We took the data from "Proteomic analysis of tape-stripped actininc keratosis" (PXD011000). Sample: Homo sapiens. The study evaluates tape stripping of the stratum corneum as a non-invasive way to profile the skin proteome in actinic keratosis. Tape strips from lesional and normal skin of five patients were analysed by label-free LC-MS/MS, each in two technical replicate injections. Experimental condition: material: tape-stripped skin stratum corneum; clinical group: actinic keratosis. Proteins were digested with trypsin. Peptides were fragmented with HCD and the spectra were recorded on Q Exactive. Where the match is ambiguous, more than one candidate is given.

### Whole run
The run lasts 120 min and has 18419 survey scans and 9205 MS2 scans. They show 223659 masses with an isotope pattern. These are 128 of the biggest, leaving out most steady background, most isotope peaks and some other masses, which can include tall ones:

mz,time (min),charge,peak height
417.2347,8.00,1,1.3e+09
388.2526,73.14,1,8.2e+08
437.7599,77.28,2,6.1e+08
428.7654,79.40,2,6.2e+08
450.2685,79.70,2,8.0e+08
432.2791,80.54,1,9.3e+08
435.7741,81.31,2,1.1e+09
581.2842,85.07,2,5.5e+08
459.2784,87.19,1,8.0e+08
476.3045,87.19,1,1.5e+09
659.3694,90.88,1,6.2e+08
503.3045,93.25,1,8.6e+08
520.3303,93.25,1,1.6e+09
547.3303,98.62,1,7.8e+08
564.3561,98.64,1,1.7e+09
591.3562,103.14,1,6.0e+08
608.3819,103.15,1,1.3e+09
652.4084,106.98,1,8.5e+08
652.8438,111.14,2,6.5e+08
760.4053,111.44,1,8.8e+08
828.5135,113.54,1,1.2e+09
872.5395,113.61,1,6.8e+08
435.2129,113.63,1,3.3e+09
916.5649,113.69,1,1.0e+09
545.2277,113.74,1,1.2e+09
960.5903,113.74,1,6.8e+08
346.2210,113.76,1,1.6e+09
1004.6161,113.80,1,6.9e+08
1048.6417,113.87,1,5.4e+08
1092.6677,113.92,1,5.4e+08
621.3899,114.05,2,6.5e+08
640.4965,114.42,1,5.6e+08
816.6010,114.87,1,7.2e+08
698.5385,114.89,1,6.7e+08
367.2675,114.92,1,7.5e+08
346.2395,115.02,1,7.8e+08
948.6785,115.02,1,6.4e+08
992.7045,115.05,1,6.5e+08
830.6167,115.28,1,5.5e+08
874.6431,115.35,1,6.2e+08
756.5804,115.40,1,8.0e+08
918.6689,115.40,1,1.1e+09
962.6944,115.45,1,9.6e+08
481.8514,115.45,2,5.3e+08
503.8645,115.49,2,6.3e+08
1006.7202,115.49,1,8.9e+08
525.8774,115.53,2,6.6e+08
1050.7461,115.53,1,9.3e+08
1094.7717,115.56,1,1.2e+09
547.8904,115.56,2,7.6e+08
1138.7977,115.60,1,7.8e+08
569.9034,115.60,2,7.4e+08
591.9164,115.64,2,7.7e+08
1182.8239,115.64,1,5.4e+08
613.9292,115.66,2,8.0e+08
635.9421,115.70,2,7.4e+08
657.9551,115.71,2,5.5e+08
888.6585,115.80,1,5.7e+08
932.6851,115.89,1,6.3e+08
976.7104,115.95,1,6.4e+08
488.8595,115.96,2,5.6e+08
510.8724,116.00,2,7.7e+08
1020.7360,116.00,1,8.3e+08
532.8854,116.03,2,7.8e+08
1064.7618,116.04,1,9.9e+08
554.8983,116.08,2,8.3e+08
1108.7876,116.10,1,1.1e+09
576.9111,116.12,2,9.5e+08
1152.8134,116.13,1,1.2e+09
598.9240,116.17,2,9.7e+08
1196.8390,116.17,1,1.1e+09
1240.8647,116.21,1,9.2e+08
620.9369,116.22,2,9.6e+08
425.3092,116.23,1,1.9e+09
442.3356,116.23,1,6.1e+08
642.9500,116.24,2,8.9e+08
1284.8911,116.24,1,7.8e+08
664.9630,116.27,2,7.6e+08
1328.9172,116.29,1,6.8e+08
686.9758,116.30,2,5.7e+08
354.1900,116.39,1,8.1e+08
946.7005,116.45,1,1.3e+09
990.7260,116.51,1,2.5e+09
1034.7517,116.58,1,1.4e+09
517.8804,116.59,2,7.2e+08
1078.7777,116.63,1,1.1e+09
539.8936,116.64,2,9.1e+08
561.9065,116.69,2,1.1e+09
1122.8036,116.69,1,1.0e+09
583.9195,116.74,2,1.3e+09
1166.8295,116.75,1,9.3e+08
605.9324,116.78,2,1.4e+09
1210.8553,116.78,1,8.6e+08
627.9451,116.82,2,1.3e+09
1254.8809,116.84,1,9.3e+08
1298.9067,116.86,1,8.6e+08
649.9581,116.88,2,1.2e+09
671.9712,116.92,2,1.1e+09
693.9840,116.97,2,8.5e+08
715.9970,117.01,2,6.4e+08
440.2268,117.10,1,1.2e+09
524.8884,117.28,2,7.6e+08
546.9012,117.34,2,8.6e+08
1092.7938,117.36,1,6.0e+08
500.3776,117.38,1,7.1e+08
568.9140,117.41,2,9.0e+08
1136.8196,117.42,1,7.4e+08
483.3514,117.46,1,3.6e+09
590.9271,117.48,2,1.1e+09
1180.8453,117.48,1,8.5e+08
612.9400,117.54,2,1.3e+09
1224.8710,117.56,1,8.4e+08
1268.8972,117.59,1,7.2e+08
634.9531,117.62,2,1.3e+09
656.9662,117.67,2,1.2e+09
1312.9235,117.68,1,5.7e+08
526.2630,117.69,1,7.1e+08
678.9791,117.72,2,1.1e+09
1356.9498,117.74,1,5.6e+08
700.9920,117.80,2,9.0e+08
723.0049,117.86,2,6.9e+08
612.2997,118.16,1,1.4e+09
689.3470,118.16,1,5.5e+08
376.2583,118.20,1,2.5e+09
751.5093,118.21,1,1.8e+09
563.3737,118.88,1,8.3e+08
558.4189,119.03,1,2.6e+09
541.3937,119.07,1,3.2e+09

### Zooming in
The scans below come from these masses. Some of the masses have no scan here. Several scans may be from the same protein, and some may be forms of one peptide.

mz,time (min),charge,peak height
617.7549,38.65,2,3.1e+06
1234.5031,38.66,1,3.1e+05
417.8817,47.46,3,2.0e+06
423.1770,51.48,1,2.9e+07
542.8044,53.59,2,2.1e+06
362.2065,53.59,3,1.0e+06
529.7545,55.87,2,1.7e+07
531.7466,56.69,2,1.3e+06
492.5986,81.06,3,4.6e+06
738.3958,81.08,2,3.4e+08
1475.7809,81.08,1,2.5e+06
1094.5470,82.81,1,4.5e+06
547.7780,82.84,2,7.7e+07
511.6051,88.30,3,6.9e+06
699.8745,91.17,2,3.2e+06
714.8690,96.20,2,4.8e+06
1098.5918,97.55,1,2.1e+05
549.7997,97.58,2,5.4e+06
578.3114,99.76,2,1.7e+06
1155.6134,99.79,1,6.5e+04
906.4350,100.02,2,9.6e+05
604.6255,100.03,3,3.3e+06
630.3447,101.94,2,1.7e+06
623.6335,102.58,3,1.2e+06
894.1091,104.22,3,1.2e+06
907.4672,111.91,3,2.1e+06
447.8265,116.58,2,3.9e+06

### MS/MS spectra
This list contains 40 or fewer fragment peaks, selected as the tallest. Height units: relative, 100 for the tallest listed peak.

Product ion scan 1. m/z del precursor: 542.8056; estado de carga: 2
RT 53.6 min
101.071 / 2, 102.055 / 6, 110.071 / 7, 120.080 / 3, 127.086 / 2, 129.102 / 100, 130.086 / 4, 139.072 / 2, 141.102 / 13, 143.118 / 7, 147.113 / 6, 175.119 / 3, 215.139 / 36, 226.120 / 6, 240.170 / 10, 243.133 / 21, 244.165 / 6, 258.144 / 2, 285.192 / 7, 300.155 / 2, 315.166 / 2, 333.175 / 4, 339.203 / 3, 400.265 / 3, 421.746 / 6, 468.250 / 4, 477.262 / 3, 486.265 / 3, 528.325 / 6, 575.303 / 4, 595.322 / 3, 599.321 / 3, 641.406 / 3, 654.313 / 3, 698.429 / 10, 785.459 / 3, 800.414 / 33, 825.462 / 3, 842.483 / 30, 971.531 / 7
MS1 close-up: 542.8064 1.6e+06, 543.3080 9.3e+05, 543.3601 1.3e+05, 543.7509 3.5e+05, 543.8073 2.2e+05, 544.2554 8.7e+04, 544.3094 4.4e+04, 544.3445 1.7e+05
Peptide call: LEGSGLQRPK, probability 0.99
From: Protein-glutamine gamma-glutamyltransferase K (TGM1, P22735)
Marked peaks: 101.071 -> Imm-Q, 102.055 -> Imm-E, 129.102 -> y1-H2O, 130.086 -> y1-NH3, 147.113 -> y1, 215.139 -> a2, 243.133 -> b2, 244.165 -> y2, 258.144 -> int(SGL), 300.155 -> b3, 315.166 -> int(GSGL), 400.265 -> y3, 421.746 -> y8++, 477.262 -> y9-H2O++, 486.265 -> y9++, 528.325 -> y4, 641.406 -> y5, 698.429 -> y6, 785.459 -> y7, 825.462 -> y8-NH3, 842.483 -> y8, 971.531 -> y9

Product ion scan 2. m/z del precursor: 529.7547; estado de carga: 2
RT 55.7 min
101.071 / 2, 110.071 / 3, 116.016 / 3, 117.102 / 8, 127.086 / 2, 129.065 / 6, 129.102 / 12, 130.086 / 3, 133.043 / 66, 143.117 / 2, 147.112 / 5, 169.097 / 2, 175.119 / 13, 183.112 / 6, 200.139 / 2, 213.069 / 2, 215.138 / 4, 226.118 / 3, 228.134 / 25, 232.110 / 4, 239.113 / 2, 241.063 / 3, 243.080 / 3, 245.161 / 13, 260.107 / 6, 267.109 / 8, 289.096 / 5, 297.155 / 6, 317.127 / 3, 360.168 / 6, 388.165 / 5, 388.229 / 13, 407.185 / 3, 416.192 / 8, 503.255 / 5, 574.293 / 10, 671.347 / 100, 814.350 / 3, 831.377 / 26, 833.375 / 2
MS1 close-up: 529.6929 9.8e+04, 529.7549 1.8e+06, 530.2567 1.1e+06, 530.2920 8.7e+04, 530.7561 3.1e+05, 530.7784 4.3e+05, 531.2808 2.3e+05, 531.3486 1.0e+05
Peptide call: AGVC[Carbamidomethyl]PADNVR, probability 0.99
From: WAP four-disulfide core domain protein 12 (WFDC12, Q8WWY7)
Marked peaks: 101.071 -> a2, 129.065 -> b2, 133.043 -> Imm-C(cam), 169.097 -> int(PA), 175.119 -> y1, 200.139 -> a3, 228.134 -> b3, 232.110 -> int(VC[Carbamidomethyl]-CO), 260.107 -> int(VC[Carbamidomethyl]), 317.127 -> int(GVC[Carbamidomethyl]), 360.168 -> a4, 388.165 -> b4, 388.229 -> y3, 407.185 -> y7-H2O++, 416.192 -> y7++, 503.255 -> y4, 574.293 -> y5, 671.347 -> y6, 814.350 -> y7-NH3, 831.377 -> y7

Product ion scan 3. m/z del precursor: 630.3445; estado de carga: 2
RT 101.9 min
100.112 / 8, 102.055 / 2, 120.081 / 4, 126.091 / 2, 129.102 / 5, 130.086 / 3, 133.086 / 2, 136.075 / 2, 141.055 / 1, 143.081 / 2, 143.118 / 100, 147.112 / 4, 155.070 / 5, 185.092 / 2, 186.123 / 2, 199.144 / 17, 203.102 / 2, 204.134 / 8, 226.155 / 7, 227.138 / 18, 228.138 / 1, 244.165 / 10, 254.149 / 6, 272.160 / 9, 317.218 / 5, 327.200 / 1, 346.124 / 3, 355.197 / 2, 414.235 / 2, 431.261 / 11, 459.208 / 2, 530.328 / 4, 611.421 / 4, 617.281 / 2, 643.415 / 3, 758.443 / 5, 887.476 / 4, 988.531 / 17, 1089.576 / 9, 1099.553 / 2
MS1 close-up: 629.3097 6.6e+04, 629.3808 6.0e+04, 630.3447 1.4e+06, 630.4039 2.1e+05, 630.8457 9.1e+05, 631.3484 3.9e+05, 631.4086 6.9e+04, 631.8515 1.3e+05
Peptide call: [Carbamidomethyl]-LTTEDLVNLGK, probability 0.85 or something unlisted, probability 0.15
From: Histidine ammonia-lyase (HAL, P42357)
Marked peaks: 102.055 -> Imm-E, 129.102 -> y1-H2O, 130.086 -> y1-NH3, 143.118 -> a1, 147.112 -> y1, 185.092 -> int(TT-H2O), 186.123 -> y2-H2O, 203.102 -> int(TT), 204.134 -> y2, 244.165 -> a2, 254.149 -> b2-H2O, 272.160 -> b2, 317.218 -> y3, 327.200 -> int(LVN), 346.124 -> int(TED), 355.197 -> b3-H2O, 414.235 -> y4-NH3, 431.261 -> y4, 459.208 -> int(TEDL), 530.328 -> y5, 617.281 -> b5, 643.415 -> y6, 758.443 -> y7, 887.476 -> y8, 988.531 -> y9, 1089.576 -> y10

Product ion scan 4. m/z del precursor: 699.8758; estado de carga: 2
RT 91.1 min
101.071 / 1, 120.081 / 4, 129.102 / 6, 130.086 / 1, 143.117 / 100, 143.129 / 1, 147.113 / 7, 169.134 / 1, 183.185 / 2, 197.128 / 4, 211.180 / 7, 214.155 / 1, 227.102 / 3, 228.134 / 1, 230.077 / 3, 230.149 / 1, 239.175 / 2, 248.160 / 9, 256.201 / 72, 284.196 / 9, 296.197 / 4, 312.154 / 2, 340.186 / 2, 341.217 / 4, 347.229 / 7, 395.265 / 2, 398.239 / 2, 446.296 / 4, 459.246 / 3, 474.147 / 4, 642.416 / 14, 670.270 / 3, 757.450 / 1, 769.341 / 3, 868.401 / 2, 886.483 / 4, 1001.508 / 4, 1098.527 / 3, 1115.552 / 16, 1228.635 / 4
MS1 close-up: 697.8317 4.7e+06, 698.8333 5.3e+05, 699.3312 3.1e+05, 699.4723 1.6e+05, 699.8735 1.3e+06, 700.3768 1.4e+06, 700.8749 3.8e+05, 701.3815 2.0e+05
Peptide call: [Carbamidomethyl]-LLNDEDPVVVTK, probability 0.85 or something unlisted, probability 0.15
From: Junction plakoglobin (JUP, P14923)
Marked peaks: 129.102 -> y1-H2O, 130.086 -> y1-NH3, 143.117 -> a1, 147.113 -> y1, 169.134 -> int(PV-CO), 197.128 -> int(PV), 228.134 -> int(LN), 230.077 -> int(ND), 230.149 -> y2-H2O, 248.160 -> y2, 256.201 -> a2, 284.196 -> b2, 296.197 -> int(PVV), 312.154 -> int(DPV), 347.229 -> y3, 395.265 -> int(PVVV), 398.239 -> b3, 446.296 -> y4, 474.147 -> int(NDED), 642.416 -> y6, 757.450 -> y7, 886.483 -> y8, 1001.508 -> y9, 1098.527 -> y10-NH3, 1115.552 -> y10, 1228.635 -> y11

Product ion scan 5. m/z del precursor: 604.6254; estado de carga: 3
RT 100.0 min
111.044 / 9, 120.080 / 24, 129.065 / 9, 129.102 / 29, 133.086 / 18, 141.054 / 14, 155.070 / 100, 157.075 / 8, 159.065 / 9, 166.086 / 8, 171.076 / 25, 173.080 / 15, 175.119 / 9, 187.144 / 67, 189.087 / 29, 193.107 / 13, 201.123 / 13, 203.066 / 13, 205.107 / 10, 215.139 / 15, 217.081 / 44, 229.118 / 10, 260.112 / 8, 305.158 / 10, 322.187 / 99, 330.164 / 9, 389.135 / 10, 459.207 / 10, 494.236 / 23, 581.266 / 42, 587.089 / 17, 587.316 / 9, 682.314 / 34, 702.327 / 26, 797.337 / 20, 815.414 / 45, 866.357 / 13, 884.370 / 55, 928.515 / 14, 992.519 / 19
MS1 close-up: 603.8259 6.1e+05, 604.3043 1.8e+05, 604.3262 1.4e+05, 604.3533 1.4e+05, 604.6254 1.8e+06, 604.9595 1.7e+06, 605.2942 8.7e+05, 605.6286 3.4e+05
Peptide call: TDLEKDIISDTSGDFR, probability 0.99
From: Annexin A2 (ANXA2, P07355) (or a close relative)
Marked peaks: 120.080 -> Imm-F, 175.119 -> y1, 189.087 -> a2, 201.123 -> int(IS), 203.066 -> int(SD), 217.081 -> b2, 229.118 -> int(DL), 305.158 -> y2-NH3, 322.187 -> y2, 330.164 -> b3, 459.207 -> b4, 494.236 -> y4, 581.266 -> y5, 682.314 -> y6, 702.327 -> b6, 797.337 -> y7, 815.414 -> b7, 866.357 -> y8-H2O, 884.370 -> y8

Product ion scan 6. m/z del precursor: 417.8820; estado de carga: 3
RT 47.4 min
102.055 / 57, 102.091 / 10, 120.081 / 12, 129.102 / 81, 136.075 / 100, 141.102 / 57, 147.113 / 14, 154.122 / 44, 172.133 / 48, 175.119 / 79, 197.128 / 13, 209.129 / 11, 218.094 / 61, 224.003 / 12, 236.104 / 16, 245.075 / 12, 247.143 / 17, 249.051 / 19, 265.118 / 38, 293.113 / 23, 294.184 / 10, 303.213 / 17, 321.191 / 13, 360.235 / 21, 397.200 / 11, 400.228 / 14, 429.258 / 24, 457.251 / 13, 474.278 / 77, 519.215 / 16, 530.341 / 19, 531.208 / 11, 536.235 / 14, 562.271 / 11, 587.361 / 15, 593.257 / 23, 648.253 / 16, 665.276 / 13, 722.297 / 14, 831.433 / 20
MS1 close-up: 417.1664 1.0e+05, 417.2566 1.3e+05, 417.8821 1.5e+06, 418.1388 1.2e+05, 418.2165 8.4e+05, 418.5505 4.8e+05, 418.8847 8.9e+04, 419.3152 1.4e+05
Peptide call: KYEDEINK[Carbamidomethyl]R, probability 0.75 or something unlisted, probability 0.25
From: Keratin, type II cytoskeletal 2 epidermal (KRT2, P35908) (or a close relative), if the peptide is right
Marked peaks: 102.055 -> Imm-E, 136.075 -> Imm-Y, 175.119 -> y1, 294.184 -> y4++, 360.235 -> y2, 457.251 -> y3-NH3, 474.278 -> y3, 536.235 -> b4, 562.271 -> y8++, 587.361 -> y4, 648.253 -> b5-NH3, 665.276 -> b5, 831.433 -> y6

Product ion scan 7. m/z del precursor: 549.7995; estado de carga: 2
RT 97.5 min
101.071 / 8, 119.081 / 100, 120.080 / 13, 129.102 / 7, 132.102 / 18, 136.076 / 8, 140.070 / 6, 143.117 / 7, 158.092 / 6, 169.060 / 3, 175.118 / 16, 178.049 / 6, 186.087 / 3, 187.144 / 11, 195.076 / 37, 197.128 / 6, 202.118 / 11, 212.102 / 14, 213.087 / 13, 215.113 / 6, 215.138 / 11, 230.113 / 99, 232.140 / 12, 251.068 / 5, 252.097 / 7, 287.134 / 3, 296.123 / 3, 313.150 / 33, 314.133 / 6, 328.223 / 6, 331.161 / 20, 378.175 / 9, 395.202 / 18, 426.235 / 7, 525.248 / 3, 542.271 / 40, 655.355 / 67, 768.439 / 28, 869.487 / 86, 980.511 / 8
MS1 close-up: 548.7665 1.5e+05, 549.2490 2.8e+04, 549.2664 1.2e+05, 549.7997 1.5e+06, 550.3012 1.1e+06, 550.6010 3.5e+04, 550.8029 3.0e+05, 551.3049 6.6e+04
Peptide call: TQTILFYGR, probability 0.99
From: Serpin B12 (SERPINB12, Q96P63)
Marked peaks: 101.071 -> Imm-Q, 120.080 -> Imm-F, 136.076 -> Imm-Y, 158.092 -> y1-NH3, 175.118 -> y1, 187.144 -> int(TI-CO), 197.128 -> int(TI-H2O), 202.118 -> a2, 212.102 -> b2-H2O, 213.087 -> b2-NH3, 215.113 -> y2-NH3, 215.138 -> int(TI), 230.113 -> b2, 232.140 -> y2, 313.150 -> b3-H2O, 314.133 -> b3-NH3, 328.223 -> int(TIL), 331.161 -> b3, 378.175 -> y3-NH3, 395.202 -> y3, 426.235 -> b4-H2O, 525.248 -> y4-NH3, 542.271 -> y4, 655.355 -> y5, 768.439 -> y6, 869.487 -> y7, 980.511 -> y8-NH3

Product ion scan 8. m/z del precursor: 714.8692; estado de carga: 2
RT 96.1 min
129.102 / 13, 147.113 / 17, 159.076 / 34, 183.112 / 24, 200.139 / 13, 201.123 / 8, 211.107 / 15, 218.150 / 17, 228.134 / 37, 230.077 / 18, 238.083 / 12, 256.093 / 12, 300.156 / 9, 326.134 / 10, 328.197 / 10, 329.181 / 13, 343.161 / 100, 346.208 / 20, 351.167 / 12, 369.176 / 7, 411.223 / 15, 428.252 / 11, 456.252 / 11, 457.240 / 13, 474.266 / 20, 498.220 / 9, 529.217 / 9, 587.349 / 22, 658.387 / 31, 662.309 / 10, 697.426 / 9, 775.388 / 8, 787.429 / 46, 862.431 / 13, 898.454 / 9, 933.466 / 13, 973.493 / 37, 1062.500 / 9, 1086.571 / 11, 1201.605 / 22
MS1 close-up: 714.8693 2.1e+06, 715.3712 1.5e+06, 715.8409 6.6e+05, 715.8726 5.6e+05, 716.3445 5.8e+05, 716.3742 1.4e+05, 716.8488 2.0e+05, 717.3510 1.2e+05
Peptide call: LNDLE[Carbamidomethyl]EALQQAK, probability 0.90
From: Keratin, type II cytoskeletal 2 epidermal (KRT2, P35908) (or a close relative)
Marked peaks: 129.102 -> y1-H2O, 147.113 -> y1, 200.139 -> a2, 201.123 -> y2-NH3, 211.107 -> b2-NH3, 218.150 -> y2, 228.134 -> b2, 230.077 -> int(ND), 300.156 -> int(LE[Carbamidomethyl]), 326.134 -> b3-NH3, 328.197 -> y3-H2O, 329.181 -> y3-NH3, 343.161 -> b3, 346.208 -> y3, 456.252 -> y4-H2O, 457.240 -> y4-NH3, 474.266 -> y4, 587.349 -> y5, 658.387 -> y6, 787.429 -> y7, 973.493 -> y8, 1086.571 -> y9, 1201.605 -> y10

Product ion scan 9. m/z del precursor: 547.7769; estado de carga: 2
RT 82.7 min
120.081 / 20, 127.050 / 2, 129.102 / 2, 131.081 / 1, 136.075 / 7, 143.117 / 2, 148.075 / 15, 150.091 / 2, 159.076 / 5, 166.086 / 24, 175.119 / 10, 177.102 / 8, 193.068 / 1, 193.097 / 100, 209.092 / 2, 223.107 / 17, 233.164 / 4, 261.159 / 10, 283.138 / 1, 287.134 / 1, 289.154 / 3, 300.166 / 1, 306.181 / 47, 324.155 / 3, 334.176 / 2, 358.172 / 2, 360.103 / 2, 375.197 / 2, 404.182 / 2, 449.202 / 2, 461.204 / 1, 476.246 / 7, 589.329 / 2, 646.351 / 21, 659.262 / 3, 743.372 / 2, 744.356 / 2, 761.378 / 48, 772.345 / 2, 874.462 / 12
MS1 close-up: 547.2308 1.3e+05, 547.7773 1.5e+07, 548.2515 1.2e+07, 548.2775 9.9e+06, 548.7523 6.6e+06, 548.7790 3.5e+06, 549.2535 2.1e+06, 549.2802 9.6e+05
Peptide call: [Carbamidomethyl]-YLDGLTAER, probability 0.85 or something unlisted, probability 0.15
From: Keratin, type II cytoskeletal 2 epidermal (KRT2, P35908) (or a close relative)
Marked peaks: 136.075 -> Imm-Y, 175.119 -> y1, 193.097 -> a1, 287.134 -> y2-NH3, 306.181 -> a2, 334.176 -> b2, 358.172 -> y3-NH3, 375.197 -> y3, 449.202 -> b3, 476.246 -> y4, 589.329 -> y5, 646.351 -> y6, 743.372 -> y7-H2O, 744.356 -> y7-NH3, 761.378 -> y7, 874.462 -> y8

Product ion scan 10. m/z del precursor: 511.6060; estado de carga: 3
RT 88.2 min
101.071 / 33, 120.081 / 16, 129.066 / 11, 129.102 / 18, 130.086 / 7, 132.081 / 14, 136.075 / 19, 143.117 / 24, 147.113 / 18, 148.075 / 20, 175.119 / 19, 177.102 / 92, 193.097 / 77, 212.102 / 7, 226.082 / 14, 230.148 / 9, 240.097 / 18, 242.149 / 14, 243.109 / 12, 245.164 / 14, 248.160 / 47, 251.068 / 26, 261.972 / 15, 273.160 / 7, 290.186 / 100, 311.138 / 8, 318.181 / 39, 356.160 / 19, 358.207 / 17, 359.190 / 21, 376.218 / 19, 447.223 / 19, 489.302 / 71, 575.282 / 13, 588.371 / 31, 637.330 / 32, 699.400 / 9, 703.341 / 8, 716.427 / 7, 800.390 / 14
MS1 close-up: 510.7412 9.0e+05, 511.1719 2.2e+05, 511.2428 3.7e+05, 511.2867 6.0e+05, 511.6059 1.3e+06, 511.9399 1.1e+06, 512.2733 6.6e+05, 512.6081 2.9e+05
Peptide call: [Carbamidomethyl]-FLEQQNQVLQTK, probability 0.75 or something unlisted, probability 0.25
From: Keratin, type II cytoskeletal 2 epidermal (KRT2, P35908) (or a close relative), if the peptide is right
Marked peaks: 101.071 -> Imm-Q, 120.081 -> Imm-F, 129.102 -> y1-H2O, 130.086 -> y1-NH3, 147.113 -> y1, 177.102 -> a1, 230.148 -> y2-H2O, 242.149 -> int(LQ), 243.109 -> int(QN), 248.160 -> y2, 290.186 -> a2, 318.181 -> b2, 358.207 -> y3-H2O, 359.190 -> y3-NH3, 376.218 -> y3, 447.223 -> b3, 489.302 -> y4, 575.282 -> b4, 588.371 -> y5, 699.400 -> y6-NH3, 703.341 -> b5, 716.427 -> y6

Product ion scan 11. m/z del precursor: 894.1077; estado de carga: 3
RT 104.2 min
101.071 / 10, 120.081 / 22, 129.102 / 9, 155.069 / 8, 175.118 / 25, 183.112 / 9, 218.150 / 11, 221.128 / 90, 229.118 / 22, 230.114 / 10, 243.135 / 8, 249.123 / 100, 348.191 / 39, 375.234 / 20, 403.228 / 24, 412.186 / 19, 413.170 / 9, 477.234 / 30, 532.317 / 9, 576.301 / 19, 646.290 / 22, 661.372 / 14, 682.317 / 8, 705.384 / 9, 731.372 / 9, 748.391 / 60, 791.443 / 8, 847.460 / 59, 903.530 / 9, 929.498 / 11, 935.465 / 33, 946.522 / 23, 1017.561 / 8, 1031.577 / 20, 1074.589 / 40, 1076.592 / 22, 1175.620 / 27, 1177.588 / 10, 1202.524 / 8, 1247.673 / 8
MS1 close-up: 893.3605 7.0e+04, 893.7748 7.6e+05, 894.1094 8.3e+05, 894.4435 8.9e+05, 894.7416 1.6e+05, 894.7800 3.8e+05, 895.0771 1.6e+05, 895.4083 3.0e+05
Peptide call: TFVEVDEN[Deamidated]GTQAAAATGAVVSERSLR at M+1, probability 0.50 or something unlisted, probability 0.50
From: Serpin B12 (SERPINB12, Q96P63), if the peptide is right
Marked peaks: 101.071 -> Imm-Q, 120.081 -> Imm-F, 175.118 -> y1, 221.128 -> a2, 230.114 -> int(ATG), 249.123 -> b2, 348.191 -> b3, 375.234 -> y3, 477.234 -> b4, 576.301 -> b5

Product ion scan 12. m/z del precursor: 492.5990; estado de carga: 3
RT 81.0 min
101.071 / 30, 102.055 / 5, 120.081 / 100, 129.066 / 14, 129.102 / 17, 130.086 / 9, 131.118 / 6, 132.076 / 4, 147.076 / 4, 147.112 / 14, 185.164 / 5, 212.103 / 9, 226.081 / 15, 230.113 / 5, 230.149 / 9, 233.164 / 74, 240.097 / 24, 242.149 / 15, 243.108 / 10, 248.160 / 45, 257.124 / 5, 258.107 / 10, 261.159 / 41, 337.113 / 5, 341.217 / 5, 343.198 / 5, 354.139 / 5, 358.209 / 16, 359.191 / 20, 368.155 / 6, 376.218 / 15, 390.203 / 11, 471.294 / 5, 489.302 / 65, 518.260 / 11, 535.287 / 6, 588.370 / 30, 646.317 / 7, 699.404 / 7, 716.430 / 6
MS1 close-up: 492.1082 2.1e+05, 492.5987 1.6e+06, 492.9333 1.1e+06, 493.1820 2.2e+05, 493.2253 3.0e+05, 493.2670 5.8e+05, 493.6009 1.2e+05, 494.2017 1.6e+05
Peptide call: FLEQQNQVLQTK, probability 0.99
From: Keratin, type II cytoskeletal 2 epidermal (KRT2, P35908) (or a close relative)
Marked peaks: 101.071 -> Imm-Q, 102.055 -> Imm-E, 120.081 -> Imm-F, 129.102 -> y1-H2O, 130.086 -> y1-NH3, 147.112 -> y1, 212.103 -> int(QT-H2O), 230.113 -> int(QT), 230.149 -> y2-H2O, 233.164 -> a2, 240.097 -> int(EQ-H2O), 242.149 -> int(LQ), 243.108 -> int(QN), 248.160 -> y2, 257.124 -> int(QQ), 258.107 -> int(EQ), 261.159 -> b2, 341.217 -> int(QVL), 343.198 -> int(LQT), 358.209 -> y3-H2O, 359.191 -> y3-NH3, 376.218 -> y3, 390.203 -> b3, 471.294 -> y4-H2O, 489.302 -> y4, 518.260 -> b4, 535.287 -> y9-NH3++, 588.370 -> y5, 646.317 -> b5, 699.404 -> y6-NH3, 716.430 -> y6

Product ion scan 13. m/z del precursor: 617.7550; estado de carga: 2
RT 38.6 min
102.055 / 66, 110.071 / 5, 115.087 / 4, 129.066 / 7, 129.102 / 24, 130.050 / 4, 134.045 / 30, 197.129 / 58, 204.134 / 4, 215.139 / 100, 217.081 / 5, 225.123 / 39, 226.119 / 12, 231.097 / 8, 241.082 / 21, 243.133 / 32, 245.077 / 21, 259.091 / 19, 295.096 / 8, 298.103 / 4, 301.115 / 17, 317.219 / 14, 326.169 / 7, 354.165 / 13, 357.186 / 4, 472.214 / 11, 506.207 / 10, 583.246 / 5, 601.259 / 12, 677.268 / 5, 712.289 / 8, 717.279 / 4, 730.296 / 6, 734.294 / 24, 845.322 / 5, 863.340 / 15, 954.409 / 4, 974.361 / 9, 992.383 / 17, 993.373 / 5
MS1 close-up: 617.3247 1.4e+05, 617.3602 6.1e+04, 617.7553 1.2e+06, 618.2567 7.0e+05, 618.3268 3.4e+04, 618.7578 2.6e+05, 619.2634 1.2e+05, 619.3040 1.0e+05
Peptide call: ELEEGGNKDED, probability 0.99
From: WAP four-disulfide core domain protein 12 (WFDC12, Q8WWY7)
Marked peaks: 102.055 -> a1, 134.045 -> y1, 215.139 -> a2, 225.123 -> b2-H2O, 231.097 -> int(EE-CO), 241.082 -> int(EE-H2O), 243.133 -> b2, 245.077 -> y2-H2O, 259.091 -> int(EE), 354.165 -> b3-H2O, 357.186 -> int(GGNK), 506.207 -> y4, 677.268 -> y6, 712.289 -> b7-NH3, 717.279 -> y7-NH3, 734.294 -> y7, 845.322 -> y8-H2O, 863.340 -> y8, 954.409 -> b9-H2O, 974.361 -> y9-H2O, 992.383 -> y9

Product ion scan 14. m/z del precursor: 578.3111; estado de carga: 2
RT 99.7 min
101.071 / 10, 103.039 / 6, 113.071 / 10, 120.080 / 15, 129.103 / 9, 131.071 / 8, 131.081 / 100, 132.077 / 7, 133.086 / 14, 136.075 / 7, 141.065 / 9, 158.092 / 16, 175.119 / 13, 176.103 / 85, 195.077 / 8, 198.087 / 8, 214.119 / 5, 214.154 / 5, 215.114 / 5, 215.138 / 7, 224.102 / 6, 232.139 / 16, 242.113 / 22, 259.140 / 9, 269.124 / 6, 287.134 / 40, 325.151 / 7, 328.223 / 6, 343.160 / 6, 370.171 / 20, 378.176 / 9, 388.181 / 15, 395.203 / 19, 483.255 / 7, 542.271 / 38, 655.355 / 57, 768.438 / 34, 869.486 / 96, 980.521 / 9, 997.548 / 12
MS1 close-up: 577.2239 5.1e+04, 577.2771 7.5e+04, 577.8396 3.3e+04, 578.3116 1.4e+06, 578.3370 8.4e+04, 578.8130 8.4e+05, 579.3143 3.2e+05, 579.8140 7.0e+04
Relative to scan 7, this peptide measures about 57.02 Da heavier. Recurring here: scan 7's y1, y2, y3, y4, y5, y6 and y7. Shifted by that mass: that scan's b2 to 287.134, b3 to 388.181.
Peptide call: [Carbamidomethyl]-TQTILFYGR, probability 0.90
From: Serpin B12 (SERPINB12, Q96P63)
Marked peaks: 101.071 -> Imm-Q, 120.080 -> Imm-F, 131.081 -> a1, 136.075 -> Imm-Y, 158.092 -> y1-NH3, 175.119 -> y1, 215.114 -> y2-NH3, 215.138 -> int(TI), 232.139 -> y2, 259.140 -> a2, 269.124 -> b2-H2O, 287.134 -> b2, 328.223 -> int(TIL), 370.171 -> b3-H2O, 378.176 -> y3-NH3, 388.181 -> b3, 395.203 -> y3, 483.255 -> b4-H2O, 542.271 -> y4, 655.355 -> y5, 768.438 -> y6, 869.486 -> y7, 980.521 -> y8-NH3, 997.548 -> y8

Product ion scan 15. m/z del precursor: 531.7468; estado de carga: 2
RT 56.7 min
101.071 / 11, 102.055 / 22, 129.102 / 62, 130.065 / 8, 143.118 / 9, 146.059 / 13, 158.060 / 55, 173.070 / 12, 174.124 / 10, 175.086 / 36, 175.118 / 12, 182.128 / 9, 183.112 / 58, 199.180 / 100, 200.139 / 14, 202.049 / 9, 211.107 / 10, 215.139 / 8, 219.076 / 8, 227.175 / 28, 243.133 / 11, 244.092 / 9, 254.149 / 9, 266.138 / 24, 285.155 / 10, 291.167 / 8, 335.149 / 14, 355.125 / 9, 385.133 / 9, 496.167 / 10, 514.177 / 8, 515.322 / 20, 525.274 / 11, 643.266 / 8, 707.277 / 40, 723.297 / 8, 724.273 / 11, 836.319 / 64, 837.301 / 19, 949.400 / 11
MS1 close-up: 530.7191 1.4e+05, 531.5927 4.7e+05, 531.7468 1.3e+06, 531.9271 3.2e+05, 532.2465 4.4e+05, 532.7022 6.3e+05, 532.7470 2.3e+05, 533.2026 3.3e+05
Peptide call: LLEGE[Carbamidomethyl]EC[Carbamidomethyl]R, probability 0.40 or LLEGEE[Carbamidomethyl]C[Carbamidomethyl]R, probability 0.35 or something unlisted, probability 0.25
From: Keratin, type II cytoskeletal 2 epidermal (KRT2, P35908) (or a close relative), if the peptide is right
Marked peaks for the first candidate: 102.055 -> Imm-E, 175.118 -> y1, 199.180 -> a2, 227.175 -> b2, 335.149 -> y2, 707.277 -> y5, 836.319 -> y6, 949.400 -> y7

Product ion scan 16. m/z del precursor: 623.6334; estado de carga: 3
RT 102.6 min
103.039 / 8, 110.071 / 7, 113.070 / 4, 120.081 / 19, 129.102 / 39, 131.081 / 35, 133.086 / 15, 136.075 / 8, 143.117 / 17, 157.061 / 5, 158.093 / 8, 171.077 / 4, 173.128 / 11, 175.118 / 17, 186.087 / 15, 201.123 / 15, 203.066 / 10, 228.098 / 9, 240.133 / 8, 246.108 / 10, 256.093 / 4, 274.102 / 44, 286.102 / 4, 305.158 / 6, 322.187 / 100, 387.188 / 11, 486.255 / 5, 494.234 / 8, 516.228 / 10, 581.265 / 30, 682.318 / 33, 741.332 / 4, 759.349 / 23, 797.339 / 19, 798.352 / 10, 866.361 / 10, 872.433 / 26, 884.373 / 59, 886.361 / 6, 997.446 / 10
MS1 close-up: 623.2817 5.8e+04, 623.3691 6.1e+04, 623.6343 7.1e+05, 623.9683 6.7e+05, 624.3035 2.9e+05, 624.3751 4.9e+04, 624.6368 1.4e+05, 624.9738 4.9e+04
Compared with scan 5, the neutral mass is about 57.02 Da heavier. The peaks in common include that scan's y1, y2, y4, y5, y6, y7 and y8. Shifted by that mass: that scan's b2 to 274.102, b3 to 387.188, b4 to 516.228, b6 to 759.349, b7 to 872.433.
Peptide call: [Carbamidomethyl]-TDLEKDIISDTSGDFR, probability 0.75 or something unlisted, probability 0.25
From: Annexin A2 (ANXA2, P07355) (or a close relative), if the peptide is right
Marked peaks: 120.081 -> Imm-F, 131.081 -> a1, 158.093 -> y1-NH3, 173.128 -> int(IS-CO), 175.118 -> y1, 201.123 -> int(IS), 203.066 -> int(SD), 246.108 -> a2, 256.093 -> b2-H2O, 274.102 -> b2, 305.158 -> y2-NH3, 322.187 -> y2, 387.188 -> b3, 486.255 -> int(DLEK), 494.234 -> y4, 516.228 -> b4, 581.265 -> y5, 682.318 -> y6, 741.332 -> b6-H2O, 759.349 -> b6, 797.339 -> y7, 866.361 -> y8-H2O, 872.433 -> b7, 884.373 -> y8

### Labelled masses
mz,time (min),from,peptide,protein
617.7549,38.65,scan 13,ELEEGGNKDED,WFDC12
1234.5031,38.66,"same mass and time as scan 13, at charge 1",ELEEGGNKDED,WFDC12
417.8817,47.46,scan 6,KYEDEINK[Carbamidomethyl]R (uncertain),"KRT2 (or a close relative), if the peptide is right"
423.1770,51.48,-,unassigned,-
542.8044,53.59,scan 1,LEGSGLQRPK,TGM1
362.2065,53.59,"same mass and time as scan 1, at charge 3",LEGSGLQRPK,TGM1
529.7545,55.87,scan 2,AGVC[Carbamidomethyl]PADNVR,WFDC12
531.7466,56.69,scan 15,LLEGE[Carbamidomethyl]EC[Carbamidomethyl]R (only a guess),"KRT2 (or a close relative), if the peptide is right"
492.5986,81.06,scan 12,FLEQQNQVLQTK,KRT2 (or a close relative)
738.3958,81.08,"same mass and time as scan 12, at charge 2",FLEQQNQVLQTK,KRT2 (or a close relative)
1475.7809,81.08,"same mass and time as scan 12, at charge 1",FLEQQNQVLQTK,KRT2 (or a close relative)
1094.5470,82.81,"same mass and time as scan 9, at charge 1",[Carbamidomethyl]-YLDGLTAER,KRT2 (or a close relative)
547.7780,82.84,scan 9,[Carbamidomethyl]-YLDGLTAER,KRT2 (or a close relative)
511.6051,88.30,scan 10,[Carbamidomethyl]-FLEQQNQVLQTK (uncertain),"KRT2 (or a close relative), if the peptide is right"
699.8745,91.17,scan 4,[Carbamidomethyl]-LLNDEDPVVVTK,JUP
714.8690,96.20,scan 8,LNDLE[Carbamidomethyl]EALQQAK,KRT2 (or a close relative)
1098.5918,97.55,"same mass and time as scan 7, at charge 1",TQTILFYGR,SERPINB12
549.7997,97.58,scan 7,TQTILFYGR,SERPINB12
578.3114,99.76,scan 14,[Carbamidomethyl]-TQTILFYGR,SERPINB12
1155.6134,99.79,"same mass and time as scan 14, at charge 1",[Carbamidomethyl]-TQTILFYGR,SERPINB12
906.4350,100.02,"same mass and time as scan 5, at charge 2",TDLEKDIISDTSGDFR,ANXA2 (or a close relative)
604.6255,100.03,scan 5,TDLEKDIISDTSGDFR,ANXA2 (or a close relative)
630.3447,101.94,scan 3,[Carbamidomethyl]-LTTEDLVNLGK,HAL
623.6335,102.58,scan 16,[Carbamidomethyl]-TDLEKDIISDTSGDFR (uncertain),"ANXA2 (or a close relative), if the peptide is right"
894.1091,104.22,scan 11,TFVEVDEN[Deamidated]GTQAAAATGAVVSERSLR at M+1 (uncertain),"SERPINB12, if the peptide is right"
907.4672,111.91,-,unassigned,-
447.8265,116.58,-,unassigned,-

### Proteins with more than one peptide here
- Scans 2 and 13: 2 peptides of WAP four-disulfide core domain protein 12 (WFDC12, Q8WWY7). These scans cover residues 31-40 and 76-86 of its 111 residues.
- Scans 8, 9 and 12: 3 peptides of Keratin, type II cytoskeletal 2 epidermal (KRT2, P35908). These scans cover residues 198-209, 239-247 and 442-453 of its 639 residues. 1 of the peptides could also come from a close relative. Scans 6, 10 and 15 may belong here too.